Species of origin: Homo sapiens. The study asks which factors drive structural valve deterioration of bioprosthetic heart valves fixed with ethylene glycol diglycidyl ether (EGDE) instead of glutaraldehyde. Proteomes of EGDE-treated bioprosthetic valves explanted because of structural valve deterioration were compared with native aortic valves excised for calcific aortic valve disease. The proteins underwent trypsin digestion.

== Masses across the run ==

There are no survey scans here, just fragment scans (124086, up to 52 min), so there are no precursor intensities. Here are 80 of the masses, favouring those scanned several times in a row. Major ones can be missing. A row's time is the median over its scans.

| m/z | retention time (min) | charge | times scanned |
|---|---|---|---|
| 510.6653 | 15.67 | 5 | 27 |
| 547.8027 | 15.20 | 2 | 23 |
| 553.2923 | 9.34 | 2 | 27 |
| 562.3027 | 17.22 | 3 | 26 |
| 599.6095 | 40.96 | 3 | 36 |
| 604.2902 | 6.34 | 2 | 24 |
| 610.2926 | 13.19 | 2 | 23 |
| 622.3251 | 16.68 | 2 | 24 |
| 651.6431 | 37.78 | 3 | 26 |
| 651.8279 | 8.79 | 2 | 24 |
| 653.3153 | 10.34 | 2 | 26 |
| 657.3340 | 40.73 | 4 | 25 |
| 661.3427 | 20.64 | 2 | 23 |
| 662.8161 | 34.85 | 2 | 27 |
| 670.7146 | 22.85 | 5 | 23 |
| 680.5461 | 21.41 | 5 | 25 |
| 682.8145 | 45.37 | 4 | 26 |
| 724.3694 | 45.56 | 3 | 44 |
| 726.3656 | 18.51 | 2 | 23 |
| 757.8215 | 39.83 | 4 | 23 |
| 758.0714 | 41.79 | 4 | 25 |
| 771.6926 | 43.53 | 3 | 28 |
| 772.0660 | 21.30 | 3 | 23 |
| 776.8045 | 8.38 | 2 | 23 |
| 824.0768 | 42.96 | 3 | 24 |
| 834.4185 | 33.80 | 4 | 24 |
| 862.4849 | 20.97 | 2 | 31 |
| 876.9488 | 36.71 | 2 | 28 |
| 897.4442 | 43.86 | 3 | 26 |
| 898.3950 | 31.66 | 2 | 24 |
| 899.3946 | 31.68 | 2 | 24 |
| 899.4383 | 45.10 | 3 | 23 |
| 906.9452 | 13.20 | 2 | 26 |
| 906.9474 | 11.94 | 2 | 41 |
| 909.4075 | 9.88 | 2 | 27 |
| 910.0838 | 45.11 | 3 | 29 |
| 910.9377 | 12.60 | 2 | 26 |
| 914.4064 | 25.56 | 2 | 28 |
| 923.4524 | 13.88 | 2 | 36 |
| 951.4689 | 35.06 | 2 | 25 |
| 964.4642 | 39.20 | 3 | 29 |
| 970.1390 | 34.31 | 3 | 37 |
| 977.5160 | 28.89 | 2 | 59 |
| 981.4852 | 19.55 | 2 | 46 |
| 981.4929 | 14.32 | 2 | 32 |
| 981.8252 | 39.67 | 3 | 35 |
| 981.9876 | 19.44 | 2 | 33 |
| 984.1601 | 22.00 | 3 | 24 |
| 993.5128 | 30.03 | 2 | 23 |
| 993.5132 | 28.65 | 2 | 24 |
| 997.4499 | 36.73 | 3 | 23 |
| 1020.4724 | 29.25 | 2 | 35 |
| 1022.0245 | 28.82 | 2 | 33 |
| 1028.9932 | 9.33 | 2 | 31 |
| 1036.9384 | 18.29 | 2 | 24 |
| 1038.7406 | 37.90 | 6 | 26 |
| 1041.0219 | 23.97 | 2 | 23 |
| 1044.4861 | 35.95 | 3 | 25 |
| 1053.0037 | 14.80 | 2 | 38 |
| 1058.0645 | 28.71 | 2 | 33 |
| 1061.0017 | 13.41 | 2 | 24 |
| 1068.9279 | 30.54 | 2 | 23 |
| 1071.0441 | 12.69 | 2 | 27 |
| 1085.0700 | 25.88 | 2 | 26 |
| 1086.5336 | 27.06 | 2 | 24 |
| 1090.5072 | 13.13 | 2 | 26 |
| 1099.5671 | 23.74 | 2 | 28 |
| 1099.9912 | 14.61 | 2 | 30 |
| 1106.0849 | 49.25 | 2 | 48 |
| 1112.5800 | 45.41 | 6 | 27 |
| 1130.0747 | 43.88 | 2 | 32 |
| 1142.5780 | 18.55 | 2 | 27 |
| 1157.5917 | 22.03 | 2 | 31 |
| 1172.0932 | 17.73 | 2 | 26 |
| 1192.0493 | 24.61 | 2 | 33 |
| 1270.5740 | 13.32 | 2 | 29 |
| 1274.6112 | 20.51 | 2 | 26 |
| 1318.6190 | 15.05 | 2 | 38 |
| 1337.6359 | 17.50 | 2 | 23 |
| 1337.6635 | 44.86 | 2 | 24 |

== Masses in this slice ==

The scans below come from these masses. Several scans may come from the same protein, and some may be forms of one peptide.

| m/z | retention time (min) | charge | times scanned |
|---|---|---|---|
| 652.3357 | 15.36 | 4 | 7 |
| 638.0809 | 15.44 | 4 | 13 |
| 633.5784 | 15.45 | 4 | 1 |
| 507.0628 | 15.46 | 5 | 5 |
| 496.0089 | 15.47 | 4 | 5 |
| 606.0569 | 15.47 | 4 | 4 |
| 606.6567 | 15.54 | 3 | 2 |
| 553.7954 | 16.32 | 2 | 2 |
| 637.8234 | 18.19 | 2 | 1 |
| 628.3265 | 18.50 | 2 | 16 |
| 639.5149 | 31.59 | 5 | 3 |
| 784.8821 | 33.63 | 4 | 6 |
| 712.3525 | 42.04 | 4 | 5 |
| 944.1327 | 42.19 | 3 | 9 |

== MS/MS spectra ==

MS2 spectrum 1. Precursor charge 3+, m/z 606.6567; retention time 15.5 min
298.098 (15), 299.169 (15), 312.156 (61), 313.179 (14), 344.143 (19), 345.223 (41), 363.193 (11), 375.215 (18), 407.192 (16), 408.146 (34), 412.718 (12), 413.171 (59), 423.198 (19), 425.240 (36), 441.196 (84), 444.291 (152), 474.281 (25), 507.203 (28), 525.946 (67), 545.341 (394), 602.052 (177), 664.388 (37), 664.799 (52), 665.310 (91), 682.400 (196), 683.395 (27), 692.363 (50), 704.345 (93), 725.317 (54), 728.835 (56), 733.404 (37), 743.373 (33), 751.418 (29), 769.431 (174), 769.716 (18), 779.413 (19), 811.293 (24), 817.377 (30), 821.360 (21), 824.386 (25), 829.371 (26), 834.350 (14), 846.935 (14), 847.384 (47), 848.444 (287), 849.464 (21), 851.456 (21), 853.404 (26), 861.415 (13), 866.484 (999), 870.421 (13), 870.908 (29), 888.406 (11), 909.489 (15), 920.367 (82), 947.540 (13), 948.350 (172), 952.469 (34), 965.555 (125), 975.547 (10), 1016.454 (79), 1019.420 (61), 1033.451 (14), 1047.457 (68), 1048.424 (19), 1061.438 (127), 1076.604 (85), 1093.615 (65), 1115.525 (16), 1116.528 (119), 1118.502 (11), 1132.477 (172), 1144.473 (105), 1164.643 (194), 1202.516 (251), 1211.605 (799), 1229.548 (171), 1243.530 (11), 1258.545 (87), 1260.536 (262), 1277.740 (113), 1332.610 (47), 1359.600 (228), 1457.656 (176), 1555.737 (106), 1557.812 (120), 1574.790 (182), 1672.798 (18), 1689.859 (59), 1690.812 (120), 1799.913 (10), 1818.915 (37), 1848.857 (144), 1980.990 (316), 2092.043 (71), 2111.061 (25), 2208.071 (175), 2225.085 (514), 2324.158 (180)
Peptide candidates: {"KDC(+57.02)HLAQVPSHTVVAR": "99%"}
From: Serotransferrin (TF, P02787)
Labelled peaks:
299.169,internal AQV
345.223,y3
423.198,internal PSHT
425.240,y8-NH3++
444.291,y4
474.281,y9-H2O++
545.341,y5
664.388,y6-H2O
682.400,y6
751.418,y7-H2O
769.431,y7
779.413,y14-NH3++
849.464,y8-NH3
853.404,b7
866.484,y8
947.540,y9-H2O
952.469,b8
965.555,y9
1093.615,y10
1164.643,y11
1277.740,y12
1557.812,y14-NH3
1672.798,y15-NH3
1689.859,y15

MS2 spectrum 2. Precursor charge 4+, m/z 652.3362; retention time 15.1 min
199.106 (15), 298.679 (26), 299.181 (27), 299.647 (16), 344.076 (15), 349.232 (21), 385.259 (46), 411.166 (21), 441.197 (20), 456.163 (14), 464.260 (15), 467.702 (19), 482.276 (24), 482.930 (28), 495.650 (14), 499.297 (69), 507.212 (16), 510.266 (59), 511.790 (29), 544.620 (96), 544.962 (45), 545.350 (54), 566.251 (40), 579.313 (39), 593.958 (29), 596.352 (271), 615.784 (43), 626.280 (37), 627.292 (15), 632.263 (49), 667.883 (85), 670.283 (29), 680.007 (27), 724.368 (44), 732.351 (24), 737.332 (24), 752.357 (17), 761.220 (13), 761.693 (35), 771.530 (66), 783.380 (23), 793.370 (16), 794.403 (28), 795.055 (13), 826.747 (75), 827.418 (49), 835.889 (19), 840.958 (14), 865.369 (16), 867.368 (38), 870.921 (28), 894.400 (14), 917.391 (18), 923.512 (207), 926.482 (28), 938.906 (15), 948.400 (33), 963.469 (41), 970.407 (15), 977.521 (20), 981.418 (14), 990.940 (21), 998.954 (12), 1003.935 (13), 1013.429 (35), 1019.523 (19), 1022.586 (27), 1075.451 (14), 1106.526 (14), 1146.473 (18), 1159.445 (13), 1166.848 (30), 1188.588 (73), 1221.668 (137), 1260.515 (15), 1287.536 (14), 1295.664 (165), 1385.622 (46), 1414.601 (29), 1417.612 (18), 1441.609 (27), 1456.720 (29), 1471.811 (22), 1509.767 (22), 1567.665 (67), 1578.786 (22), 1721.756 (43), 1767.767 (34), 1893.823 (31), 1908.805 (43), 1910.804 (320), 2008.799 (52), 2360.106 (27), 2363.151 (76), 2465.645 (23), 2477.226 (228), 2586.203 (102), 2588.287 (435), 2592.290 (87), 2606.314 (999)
Peptide candidates: {"KPVDEYKDC(+57.02)HLAQVPSH(+57.02)TVVAR": "70%"}
From: Serotransferrin (TF, P02787), if the peptide is right
Labelled peaks:
511.790,y9++
544.620,y14+++
545.350,y5
667.883,y12++
680.007,y17+++
732.351,b6
794.403,y20+++
826.747,y21+++
923.512,y8
1019.523,y17++
1022.586,y9
1221.668,y11
1471.811,y13
2363.151,y20-H2O
2606.314,precursor

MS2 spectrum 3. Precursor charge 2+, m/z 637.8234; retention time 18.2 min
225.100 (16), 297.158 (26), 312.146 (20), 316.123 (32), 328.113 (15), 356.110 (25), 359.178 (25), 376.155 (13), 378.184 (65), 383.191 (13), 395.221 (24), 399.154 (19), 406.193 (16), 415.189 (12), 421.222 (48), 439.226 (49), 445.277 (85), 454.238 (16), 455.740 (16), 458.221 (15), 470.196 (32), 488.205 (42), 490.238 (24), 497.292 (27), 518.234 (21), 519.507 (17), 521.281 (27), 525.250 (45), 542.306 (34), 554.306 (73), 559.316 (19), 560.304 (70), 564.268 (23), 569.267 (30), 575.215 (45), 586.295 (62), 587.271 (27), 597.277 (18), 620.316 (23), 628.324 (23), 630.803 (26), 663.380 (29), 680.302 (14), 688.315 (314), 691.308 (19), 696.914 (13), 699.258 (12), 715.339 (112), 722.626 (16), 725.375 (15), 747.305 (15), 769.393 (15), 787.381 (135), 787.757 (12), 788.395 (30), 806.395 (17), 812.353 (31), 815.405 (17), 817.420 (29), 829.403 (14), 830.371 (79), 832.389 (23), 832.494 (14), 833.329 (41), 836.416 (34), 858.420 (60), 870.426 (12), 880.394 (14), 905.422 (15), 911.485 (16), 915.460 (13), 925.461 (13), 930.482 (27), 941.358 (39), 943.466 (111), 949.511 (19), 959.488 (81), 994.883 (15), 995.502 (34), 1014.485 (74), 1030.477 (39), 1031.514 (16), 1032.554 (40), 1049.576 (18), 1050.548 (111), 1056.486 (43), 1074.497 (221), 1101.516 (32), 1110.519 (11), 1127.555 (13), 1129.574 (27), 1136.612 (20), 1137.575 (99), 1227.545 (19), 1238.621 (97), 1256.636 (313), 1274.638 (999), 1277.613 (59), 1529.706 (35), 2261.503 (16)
Peptide candidates: {"HSTIFEN(+0.98)LANK": "99%"}
From: Serotransferrin (TF, P02787)
Labelled peaks:
225.100,b2
421.222,b4-H2O
439.226,b4
445.277,y4
560.304,y5
586.295,b5
715.339,b6
812.353,b7-H2O
830.371,b7
836.416,y7
915.460,a8
943.466,b8
949.511,y8
1014.485,b9
1032.554,y9-H2O
1050.548,y9
1110.519,b10-H2O
1137.575,y10
1274.638,precursor

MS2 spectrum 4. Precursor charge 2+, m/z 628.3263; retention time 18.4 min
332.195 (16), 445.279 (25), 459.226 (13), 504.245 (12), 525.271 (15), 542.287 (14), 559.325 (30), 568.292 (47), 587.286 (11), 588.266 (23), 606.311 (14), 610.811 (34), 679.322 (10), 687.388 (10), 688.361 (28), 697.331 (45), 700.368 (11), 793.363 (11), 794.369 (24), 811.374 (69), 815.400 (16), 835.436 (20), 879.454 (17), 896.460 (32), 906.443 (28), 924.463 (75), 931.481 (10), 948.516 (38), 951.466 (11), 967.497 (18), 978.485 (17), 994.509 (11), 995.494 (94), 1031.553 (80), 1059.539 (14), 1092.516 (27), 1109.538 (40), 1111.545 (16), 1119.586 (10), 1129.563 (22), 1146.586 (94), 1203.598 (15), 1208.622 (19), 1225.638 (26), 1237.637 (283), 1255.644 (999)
Relative to scan 3, this peptide measures about 18.99 Da lighter. Recurring here: that scan's y4. Moved by the same mass: scan 3's b7 to 811.374, b8 to 924.463, b9 to 995.494, y9 to 1031.553.
Peptide candidates: {"HST(-18.01)IFENLANK": "85%", "HS(-18.01)TIFENLANK": "5%"}
Same sequence; the site is what is uncertain.
From: Serotransferrin (TF, P02787)
Labelled peaks (top candidate):
332.195,y3
445.279,y4
504.245,internal IFEN
542.287,y5-NH3
559.325,y5
568.292,b5
679.322,b6-H2O
688.361,y6
697.331,b6
793.363,b7-H2O
811.374,b7
835.436,y7
896.460,a8
906.443,b8-H2O
924.463,b8
931.481,y8-NH3
948.516,y8
967.497,a9
978.485,b9-NH3
995.494,b9
1031.553,y9
1092.516,b10-NH3
1109.538,b10
1255.644,precursor

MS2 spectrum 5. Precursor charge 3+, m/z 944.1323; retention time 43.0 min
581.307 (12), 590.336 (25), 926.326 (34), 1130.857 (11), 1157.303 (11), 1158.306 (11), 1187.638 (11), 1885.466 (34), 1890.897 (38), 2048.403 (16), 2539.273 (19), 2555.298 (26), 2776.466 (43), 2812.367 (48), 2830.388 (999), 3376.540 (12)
Peptide candidates: unidentified

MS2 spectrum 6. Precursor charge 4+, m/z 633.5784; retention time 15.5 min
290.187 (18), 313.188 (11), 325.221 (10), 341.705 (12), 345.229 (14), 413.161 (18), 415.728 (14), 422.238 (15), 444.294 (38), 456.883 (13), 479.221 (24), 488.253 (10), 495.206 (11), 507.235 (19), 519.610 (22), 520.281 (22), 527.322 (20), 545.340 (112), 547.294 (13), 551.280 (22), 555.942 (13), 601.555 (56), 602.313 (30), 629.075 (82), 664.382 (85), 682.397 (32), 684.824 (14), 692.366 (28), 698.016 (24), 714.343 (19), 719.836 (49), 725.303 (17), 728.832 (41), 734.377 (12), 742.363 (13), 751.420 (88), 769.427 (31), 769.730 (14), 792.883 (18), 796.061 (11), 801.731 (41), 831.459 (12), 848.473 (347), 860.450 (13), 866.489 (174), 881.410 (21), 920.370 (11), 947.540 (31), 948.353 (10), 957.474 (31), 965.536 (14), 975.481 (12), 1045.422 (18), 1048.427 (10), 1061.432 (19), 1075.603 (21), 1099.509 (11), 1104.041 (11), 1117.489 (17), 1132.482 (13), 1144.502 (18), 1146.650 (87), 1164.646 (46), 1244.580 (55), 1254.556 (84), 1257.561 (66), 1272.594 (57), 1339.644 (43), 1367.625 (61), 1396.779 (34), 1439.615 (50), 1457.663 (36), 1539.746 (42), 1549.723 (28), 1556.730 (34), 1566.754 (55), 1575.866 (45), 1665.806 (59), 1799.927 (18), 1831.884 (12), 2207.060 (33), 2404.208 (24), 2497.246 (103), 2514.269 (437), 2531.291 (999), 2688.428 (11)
Peptide candidates: unidentified

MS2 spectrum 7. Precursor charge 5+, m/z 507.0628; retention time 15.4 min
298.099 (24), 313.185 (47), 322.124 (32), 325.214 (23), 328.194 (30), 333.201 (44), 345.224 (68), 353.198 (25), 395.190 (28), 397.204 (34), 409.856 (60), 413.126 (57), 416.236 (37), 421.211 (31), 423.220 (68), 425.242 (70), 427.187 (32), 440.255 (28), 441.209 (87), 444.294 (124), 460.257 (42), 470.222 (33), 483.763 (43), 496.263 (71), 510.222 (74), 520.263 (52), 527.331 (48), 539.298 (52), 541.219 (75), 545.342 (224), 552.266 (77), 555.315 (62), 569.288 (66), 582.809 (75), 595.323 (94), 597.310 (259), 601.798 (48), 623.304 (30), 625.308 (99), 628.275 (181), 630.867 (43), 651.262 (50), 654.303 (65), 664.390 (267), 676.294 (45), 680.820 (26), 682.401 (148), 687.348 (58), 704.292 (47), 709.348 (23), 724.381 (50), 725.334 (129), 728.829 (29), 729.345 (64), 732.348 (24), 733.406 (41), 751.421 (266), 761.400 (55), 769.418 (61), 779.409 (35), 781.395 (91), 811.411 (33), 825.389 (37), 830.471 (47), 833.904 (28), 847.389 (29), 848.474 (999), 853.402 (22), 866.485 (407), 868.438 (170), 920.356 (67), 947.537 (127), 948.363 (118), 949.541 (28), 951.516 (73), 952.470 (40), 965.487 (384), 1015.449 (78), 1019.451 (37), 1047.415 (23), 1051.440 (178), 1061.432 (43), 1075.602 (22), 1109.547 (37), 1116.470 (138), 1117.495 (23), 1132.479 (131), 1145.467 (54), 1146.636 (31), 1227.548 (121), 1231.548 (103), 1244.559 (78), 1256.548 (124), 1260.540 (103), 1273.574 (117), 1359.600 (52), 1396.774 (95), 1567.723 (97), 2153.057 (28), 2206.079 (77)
Peptide candidates: no reliable match

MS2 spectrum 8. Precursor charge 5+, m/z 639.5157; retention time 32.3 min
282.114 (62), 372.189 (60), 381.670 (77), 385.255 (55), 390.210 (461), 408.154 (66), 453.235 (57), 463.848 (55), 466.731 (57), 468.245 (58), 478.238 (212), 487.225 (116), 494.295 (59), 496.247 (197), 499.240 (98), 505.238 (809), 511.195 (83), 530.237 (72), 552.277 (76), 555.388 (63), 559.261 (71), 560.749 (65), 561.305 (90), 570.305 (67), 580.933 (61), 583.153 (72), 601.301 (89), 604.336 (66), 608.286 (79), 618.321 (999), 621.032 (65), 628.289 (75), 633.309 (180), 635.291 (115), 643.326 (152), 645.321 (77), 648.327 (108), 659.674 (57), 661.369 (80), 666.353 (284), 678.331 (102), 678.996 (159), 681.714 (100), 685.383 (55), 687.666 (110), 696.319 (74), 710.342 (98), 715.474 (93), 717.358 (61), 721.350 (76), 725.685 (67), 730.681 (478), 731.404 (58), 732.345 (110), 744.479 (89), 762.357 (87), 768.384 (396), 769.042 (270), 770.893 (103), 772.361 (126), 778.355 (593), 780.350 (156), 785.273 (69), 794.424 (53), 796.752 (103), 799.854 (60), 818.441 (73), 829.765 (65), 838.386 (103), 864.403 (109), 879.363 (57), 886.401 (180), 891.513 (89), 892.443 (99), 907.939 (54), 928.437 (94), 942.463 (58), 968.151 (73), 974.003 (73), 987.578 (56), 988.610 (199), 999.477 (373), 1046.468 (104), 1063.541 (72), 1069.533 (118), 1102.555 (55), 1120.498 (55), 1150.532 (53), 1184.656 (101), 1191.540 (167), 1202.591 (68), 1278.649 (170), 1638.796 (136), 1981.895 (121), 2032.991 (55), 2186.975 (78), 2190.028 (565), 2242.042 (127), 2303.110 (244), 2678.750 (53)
Peptide candidates: {"(+57.02)-HSTIFENLANKADRDQYELLC(+57.02)LDNTR": "65%", "H(+57.02)STIFENLANKADRDQYELLC(+57.02)LDNTR": "5%"}
Same sequence; the site is what is uncertain.
From: Serotransferrin (TF, P02787), if the peptide is right
Labelled peaks (top candidate):
390.210,y3
478.238,b4-H2O
487.225,y4-H2O
496.247,b4
505.238,y4
552.277,b14+++
601.301,y5-NH3
618.321,y5
633.309,b16+++
643.326,b5
648.327,b11-NH3++
687.666,b17+++
730.681,b18+++
732.345,y18+++
768.384,b19+++
772.361,b6
778.355,y6
886.401,b7
999.477,b8
1202.591,y20-H2O++
2190.028,b18
2303.110,b19

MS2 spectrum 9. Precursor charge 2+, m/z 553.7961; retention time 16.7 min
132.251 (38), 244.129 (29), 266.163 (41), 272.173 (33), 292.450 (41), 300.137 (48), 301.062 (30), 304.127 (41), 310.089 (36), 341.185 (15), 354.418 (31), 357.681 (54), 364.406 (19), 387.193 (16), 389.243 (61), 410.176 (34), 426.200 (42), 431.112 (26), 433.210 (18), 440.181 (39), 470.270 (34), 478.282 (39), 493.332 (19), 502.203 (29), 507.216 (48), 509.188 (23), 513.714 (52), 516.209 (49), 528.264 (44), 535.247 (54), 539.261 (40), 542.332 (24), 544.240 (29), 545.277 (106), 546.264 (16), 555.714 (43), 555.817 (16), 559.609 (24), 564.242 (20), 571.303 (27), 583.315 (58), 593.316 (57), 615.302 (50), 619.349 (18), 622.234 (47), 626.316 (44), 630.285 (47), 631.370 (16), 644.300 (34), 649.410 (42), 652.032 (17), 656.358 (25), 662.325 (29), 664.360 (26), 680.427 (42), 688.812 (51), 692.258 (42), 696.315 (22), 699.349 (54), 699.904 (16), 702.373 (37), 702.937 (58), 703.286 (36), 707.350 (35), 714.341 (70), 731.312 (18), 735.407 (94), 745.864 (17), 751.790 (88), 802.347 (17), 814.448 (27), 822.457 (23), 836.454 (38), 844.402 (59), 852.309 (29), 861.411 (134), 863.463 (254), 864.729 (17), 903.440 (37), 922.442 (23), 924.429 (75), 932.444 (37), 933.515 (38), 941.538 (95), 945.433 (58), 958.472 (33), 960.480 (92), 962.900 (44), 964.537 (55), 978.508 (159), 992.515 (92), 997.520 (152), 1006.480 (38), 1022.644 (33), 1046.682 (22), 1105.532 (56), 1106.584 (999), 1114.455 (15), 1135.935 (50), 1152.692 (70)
Peptide candidates: {"KDGAGDVAFVK": "98%"}
From: Serotransferrin (TF, P02787)
Labelled peaks:
244.129,b2
357.681,b8++
544.240,b6
545.277,precursor-NH3++
714.341,b8
735.407,y7
861.411,b9
863.463,y9
960.480,b10
1106.584,precursor

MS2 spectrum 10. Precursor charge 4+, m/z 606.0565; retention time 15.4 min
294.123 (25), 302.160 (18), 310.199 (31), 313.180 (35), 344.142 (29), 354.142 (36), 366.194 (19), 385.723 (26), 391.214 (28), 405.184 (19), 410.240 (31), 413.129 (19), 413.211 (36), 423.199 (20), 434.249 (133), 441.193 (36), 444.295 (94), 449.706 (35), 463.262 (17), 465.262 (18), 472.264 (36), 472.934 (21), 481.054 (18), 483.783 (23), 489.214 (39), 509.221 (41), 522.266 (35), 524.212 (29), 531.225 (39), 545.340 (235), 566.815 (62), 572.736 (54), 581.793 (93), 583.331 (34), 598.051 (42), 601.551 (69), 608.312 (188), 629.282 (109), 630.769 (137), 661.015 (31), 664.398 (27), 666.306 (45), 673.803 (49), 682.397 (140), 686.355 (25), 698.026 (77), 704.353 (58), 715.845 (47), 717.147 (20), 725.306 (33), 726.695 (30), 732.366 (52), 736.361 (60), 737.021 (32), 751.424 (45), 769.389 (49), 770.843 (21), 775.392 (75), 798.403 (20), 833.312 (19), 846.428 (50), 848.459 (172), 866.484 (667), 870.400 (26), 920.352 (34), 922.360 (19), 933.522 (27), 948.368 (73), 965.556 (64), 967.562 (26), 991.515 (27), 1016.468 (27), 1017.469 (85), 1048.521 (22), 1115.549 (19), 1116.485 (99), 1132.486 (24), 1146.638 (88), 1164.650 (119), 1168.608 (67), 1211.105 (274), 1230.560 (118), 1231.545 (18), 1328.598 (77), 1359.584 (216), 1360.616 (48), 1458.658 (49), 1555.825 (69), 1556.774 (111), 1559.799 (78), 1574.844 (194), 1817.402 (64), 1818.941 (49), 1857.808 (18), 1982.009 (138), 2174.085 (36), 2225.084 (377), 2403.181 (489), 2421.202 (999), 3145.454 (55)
Against scan 1, the neutral mass is about 603.25 Da heavier. The peaks in common include that scan's y4, y5, y6, y8, y9 and y11.
Peptide candidates: {"PVDEYKDC(+57.02)HLAQVPSHTVVAR": "99%"}
From: Serotransferrin (TF, P02787)
Labelled peaks:
423.199,internal PSHT
441.193,b4
444.295,y4
472.264,y13+++
522.266,internal PSHTV
545.340,y5
572.736,b9++
581.793,y20++++
601.551,precursor-H2O++++
629.282,b10++
661.015,y17+++
664.398,y6-H2O
682.397,y6
732.366,b6
751.424,y7-H2O
775.392,y20+++
848.459,y8-H2O
866.484,y8
870.400,b15++
965.556,y9
1115.549,b20-NH3++
1146.638,y11-H2O
1164.650,y11
1211.105,precursor++
1328.598,b11
1574.844,y14
2225.084,y19
2421.202,precursor

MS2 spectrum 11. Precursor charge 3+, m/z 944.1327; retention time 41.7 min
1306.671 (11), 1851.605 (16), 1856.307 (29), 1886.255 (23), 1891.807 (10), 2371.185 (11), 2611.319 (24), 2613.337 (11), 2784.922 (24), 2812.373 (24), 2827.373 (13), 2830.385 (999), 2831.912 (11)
Peptide candidates: unassigned

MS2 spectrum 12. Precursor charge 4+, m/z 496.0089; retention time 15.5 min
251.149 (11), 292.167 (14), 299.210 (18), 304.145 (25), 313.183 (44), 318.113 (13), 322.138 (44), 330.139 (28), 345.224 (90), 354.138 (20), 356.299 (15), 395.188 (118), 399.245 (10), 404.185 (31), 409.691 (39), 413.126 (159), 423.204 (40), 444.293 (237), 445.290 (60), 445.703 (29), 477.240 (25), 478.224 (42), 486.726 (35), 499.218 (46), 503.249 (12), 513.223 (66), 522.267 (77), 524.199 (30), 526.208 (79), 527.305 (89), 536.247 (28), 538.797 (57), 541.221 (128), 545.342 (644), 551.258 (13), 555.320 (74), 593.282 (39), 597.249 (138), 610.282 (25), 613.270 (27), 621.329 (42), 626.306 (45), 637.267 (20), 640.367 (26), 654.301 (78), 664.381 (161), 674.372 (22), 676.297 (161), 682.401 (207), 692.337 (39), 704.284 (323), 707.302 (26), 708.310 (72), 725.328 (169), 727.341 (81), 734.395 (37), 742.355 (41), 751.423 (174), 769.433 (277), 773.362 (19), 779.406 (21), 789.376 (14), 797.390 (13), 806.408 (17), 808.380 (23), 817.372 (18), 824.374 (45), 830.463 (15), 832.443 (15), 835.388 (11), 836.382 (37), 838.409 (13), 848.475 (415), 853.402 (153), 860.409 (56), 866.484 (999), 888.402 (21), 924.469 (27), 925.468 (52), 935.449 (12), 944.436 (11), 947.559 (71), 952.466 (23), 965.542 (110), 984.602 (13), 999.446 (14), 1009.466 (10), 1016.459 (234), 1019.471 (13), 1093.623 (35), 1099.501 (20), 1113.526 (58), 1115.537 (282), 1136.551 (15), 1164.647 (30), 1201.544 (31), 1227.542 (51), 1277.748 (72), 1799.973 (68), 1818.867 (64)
Relative to scan 1, this peptide measures about 163.06 Da heavier. Shared peaks include that scan's y5, y6, y7, y8, y9, y10, y11 and y12. Moved by the same mass: scan 1's b7 to 1016.459 (b8 here), b8 to 1115.537 (b9 here).
Peptide candidates: {"YKDC(+57.02)HLAQVPSHTVVAR": "99%"}
From: Serotransferrin (TF, P02787)
Labelled peaks:
251.149,internal HL
292.167,b2
345.224,y3
413.126,internal DC(+57.02)H
444.293,y4
522.267,internal PSHTV
526.208,internal DC(+57.02)HL
538.797,y10-NH3++
541.221,internal KDC(+57.02)H
545.342,y5
664.381,y6-H2O
682.401,y6
704.284,b5
751.423,y7-H2O
769.433,y7
779.406,y14-NH3++
789.376,a6
817.372,b6
848.475,y8-H2O
860.409,a7
866.484,y8
888.402,b7
947.559,y9-H2O
965.542,y9
999.446,b8-NH3
1016.459,b8
1093.623,y10
1115.537,b9
1164.647,y11
1277.748,y12

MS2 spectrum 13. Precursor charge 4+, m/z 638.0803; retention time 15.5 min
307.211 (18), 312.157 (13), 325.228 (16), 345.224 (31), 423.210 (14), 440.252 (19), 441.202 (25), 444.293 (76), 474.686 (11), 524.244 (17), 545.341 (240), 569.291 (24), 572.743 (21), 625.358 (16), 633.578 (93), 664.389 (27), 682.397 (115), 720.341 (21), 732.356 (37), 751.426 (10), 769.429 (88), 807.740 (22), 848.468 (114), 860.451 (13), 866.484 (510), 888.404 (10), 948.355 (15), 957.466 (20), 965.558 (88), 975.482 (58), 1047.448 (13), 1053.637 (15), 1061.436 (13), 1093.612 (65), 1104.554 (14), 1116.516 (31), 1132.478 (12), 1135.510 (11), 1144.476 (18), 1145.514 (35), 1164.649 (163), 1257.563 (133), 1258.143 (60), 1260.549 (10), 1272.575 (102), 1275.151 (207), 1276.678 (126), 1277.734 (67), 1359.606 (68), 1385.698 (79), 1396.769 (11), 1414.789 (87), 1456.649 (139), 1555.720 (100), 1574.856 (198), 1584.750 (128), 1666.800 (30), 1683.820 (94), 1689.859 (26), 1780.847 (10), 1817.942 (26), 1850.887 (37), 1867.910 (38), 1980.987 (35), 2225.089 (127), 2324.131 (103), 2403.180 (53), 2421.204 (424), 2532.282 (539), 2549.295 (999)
Relative to scan 10, this peptide measures about 128.10 Da heavier. Recurring here: that scan's y4, y5, y6, y8, y9, y11 and y19. Shifted by that mass: that scan's b4 to 569.291 (b5 here), b6 to 860.451 (b7 here).
Peptide candidates: {"KPVDEYKDC(+57.02)HLAQVPSHTVVAR": "99%"}
From: Serotransferrin (TF, P02787)
Labelled peaks:
307.211,b3-H2O
312.157,internal PVD
325.228,b3
345.224,y3
440.252,b4
444.293,y4
545.341,y5
569.291,b5
633.578,precursor-H2O++++
664.389,y6-H2O
682.397,y6
720.341,b12-NH3++
732.356,b6
751.426,y7-H2O
769.429,y7
807.740,y21+++
848.468,y8-H2O
860.451,b7
866.484,y8
957.466,b8-H2O
965.558,y9
975.482,b8
1093.612,y10
1135.510,b9
1164.649,y11
1272.575,b10
1275.151,precursor++
1277.734,y12
1396.769,y13-H2O
1414.789,y13
1584.750,b13
1666.800,b14-NH3
1683.820,b14
1689.859,y15
1780.847,b15
1817.942,y16
1850.887,b16-NH3
1867.910,b16
1980.987,y17
2225.089,y19
2324.131,y20
2403.180,y21-H2O
2421.204,y21
2549.295,precursor

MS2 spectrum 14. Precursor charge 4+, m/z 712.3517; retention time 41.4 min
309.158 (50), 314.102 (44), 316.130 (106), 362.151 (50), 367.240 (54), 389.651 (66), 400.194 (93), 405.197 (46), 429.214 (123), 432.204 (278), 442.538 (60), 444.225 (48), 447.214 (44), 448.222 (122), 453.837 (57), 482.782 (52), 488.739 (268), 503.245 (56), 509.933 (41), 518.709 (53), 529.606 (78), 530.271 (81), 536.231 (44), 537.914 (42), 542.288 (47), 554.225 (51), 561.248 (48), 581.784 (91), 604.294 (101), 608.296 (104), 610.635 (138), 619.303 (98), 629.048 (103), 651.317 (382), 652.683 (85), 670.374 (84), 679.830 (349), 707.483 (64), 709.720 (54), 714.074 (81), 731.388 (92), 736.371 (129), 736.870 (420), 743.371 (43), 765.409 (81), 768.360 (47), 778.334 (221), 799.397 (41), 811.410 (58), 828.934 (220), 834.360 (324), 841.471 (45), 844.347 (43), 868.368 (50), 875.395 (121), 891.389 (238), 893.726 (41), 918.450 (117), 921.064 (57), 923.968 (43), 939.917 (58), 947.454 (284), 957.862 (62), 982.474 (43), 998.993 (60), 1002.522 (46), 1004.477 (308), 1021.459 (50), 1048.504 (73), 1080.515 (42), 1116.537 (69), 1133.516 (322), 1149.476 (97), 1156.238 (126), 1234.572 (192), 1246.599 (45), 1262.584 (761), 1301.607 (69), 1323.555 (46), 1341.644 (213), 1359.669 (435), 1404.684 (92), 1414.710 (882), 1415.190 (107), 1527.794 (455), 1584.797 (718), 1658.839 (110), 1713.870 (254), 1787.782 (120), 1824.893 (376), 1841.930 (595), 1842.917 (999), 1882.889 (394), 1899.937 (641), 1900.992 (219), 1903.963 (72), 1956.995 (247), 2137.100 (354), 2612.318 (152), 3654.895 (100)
Peptide candidates: {"(+57.02)-SM(+15.99)GGKEDLIWELLNQAQEHFGKDK": "15%", "SM(+15.99)GGKEDLIWELLNQAQE(+57.02)HFGKDK": "5%", "SM(+15.99)GGK(+57.02)EDLIWELLNQAQEHFGKDK": "5%"}
Same sequence; the site is what is uncertain.
From: Serotransferrin (TF, P02787), if the peptide is right
Labelled peaks (top candidate):
389.651,b7++
429.214,internal IWE
448.222,internal FGKD
509.933,y13+++
530.271,y9++
651.317,y11++
652.683,y16+++
731.388,y6
828.934,y14++
891.389,b8
1004.477,b9
1301.607,y11
1341.644,b23-H2O++
1414.710,y12
1527.794,y13
1824.893,y15-H2O
1842.917,y15

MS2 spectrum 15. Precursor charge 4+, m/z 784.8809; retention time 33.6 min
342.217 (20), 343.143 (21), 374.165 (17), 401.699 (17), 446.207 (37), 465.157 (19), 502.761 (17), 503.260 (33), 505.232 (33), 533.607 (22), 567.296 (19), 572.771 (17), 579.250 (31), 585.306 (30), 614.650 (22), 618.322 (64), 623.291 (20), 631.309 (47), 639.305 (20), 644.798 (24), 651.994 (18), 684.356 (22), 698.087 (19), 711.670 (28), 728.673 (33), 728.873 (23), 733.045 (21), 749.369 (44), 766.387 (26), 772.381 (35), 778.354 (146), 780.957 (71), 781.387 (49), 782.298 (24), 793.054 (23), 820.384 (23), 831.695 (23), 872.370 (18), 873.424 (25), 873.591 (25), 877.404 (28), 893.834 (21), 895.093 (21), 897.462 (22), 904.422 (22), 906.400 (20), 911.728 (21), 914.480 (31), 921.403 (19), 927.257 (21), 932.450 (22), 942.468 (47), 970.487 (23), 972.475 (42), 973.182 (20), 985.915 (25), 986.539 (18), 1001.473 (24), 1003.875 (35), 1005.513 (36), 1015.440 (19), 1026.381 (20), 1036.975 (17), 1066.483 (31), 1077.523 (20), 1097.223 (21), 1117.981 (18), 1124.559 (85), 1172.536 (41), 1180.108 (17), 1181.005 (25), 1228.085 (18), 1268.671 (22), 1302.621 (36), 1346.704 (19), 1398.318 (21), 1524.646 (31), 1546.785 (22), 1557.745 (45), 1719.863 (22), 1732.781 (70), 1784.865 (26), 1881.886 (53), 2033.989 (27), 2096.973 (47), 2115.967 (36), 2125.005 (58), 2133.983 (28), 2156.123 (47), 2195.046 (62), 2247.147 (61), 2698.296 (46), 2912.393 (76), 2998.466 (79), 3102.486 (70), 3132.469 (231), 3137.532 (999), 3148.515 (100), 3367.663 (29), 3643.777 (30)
Peptide candidates: {"HSTIFENLANKADRDQYELLC(+57.02)LDNTR": "90%"}
From: Serotransferrin (TF, P02787)
Labelled peaks:
502.761,y8++
505.232,y4
618.322,y5
711.670,b18+++
749.369,b19+++
778.354,y6
873.424,y7-H2O
914.480,a8
932.450,y15-H2O++
942.468,b8
1180.108,b20++
1881.886,y15
2115.967,b18-NH3
2195.046,y18
2698.296,y22
2912.393,y24

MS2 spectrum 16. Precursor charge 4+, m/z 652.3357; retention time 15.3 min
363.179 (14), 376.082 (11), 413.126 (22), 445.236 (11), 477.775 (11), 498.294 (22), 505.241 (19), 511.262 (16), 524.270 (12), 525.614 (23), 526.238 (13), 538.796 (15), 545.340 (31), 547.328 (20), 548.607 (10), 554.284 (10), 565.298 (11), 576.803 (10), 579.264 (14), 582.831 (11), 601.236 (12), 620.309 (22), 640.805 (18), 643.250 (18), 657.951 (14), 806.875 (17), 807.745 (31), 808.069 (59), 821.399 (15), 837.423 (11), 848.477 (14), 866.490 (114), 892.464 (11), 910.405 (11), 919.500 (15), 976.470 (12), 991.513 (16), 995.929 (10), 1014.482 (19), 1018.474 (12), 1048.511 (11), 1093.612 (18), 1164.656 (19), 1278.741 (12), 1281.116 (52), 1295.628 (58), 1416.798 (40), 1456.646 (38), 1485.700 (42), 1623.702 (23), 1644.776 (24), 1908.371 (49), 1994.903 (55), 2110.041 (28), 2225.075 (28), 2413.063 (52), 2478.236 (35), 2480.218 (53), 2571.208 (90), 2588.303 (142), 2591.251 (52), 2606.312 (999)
Peptide candidates: no reliable match

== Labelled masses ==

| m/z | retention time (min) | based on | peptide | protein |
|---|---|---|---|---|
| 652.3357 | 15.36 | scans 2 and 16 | KPVDEYKDC(+57.02)HLAQVPSH(+57.02)TVVAR (uncertain) | TF, if the peptide is right |
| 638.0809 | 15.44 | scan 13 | KPVDEYKDC(+57.02)HLAQVPSHTVVAR | TF |
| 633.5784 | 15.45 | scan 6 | unknown | - |
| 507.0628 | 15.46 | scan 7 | unknown | - |
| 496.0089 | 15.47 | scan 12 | YKDC(+57.02)HLAQVPSHTVVAR | TF |
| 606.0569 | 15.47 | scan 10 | PVDEYKDC(+57.02)HLAQVPSHTVVAR | TF |
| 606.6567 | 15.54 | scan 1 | KDC(+57.02)HLAQVPSHTVVAR | TF |
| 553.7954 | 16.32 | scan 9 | KDGAGDVAFVK | TF |
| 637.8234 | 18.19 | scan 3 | HSTIFEN(+0.98)LANK | TF |
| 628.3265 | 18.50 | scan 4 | HST(-18.01)IFENLANK (site uncertain) | TF |
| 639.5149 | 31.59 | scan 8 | (+57.02)-HSTIFENLANKADRDQYELLC(+57.02)LDNTR (uncertain) | TF, if the peptide is right |
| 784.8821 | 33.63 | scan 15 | HSTIFENLANKADRDQYELLC(+57.02)LDNTR | TF |
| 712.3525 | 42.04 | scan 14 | (+57.02)-SM(+15.99)GGKEDLIWELLNQAQEHFGKDK (only a guess) | TF, if the peptide is right |
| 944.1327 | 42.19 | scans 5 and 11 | unknown | - |

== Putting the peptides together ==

- Scans 1, 3, 4, 9, 10, 12, 13 and 15: 7 peptides of Serotransferrin (TF, P02787). These scans cover residues 215-273 of its 698 residues. Scans 2, 8 and 14 may belong here too.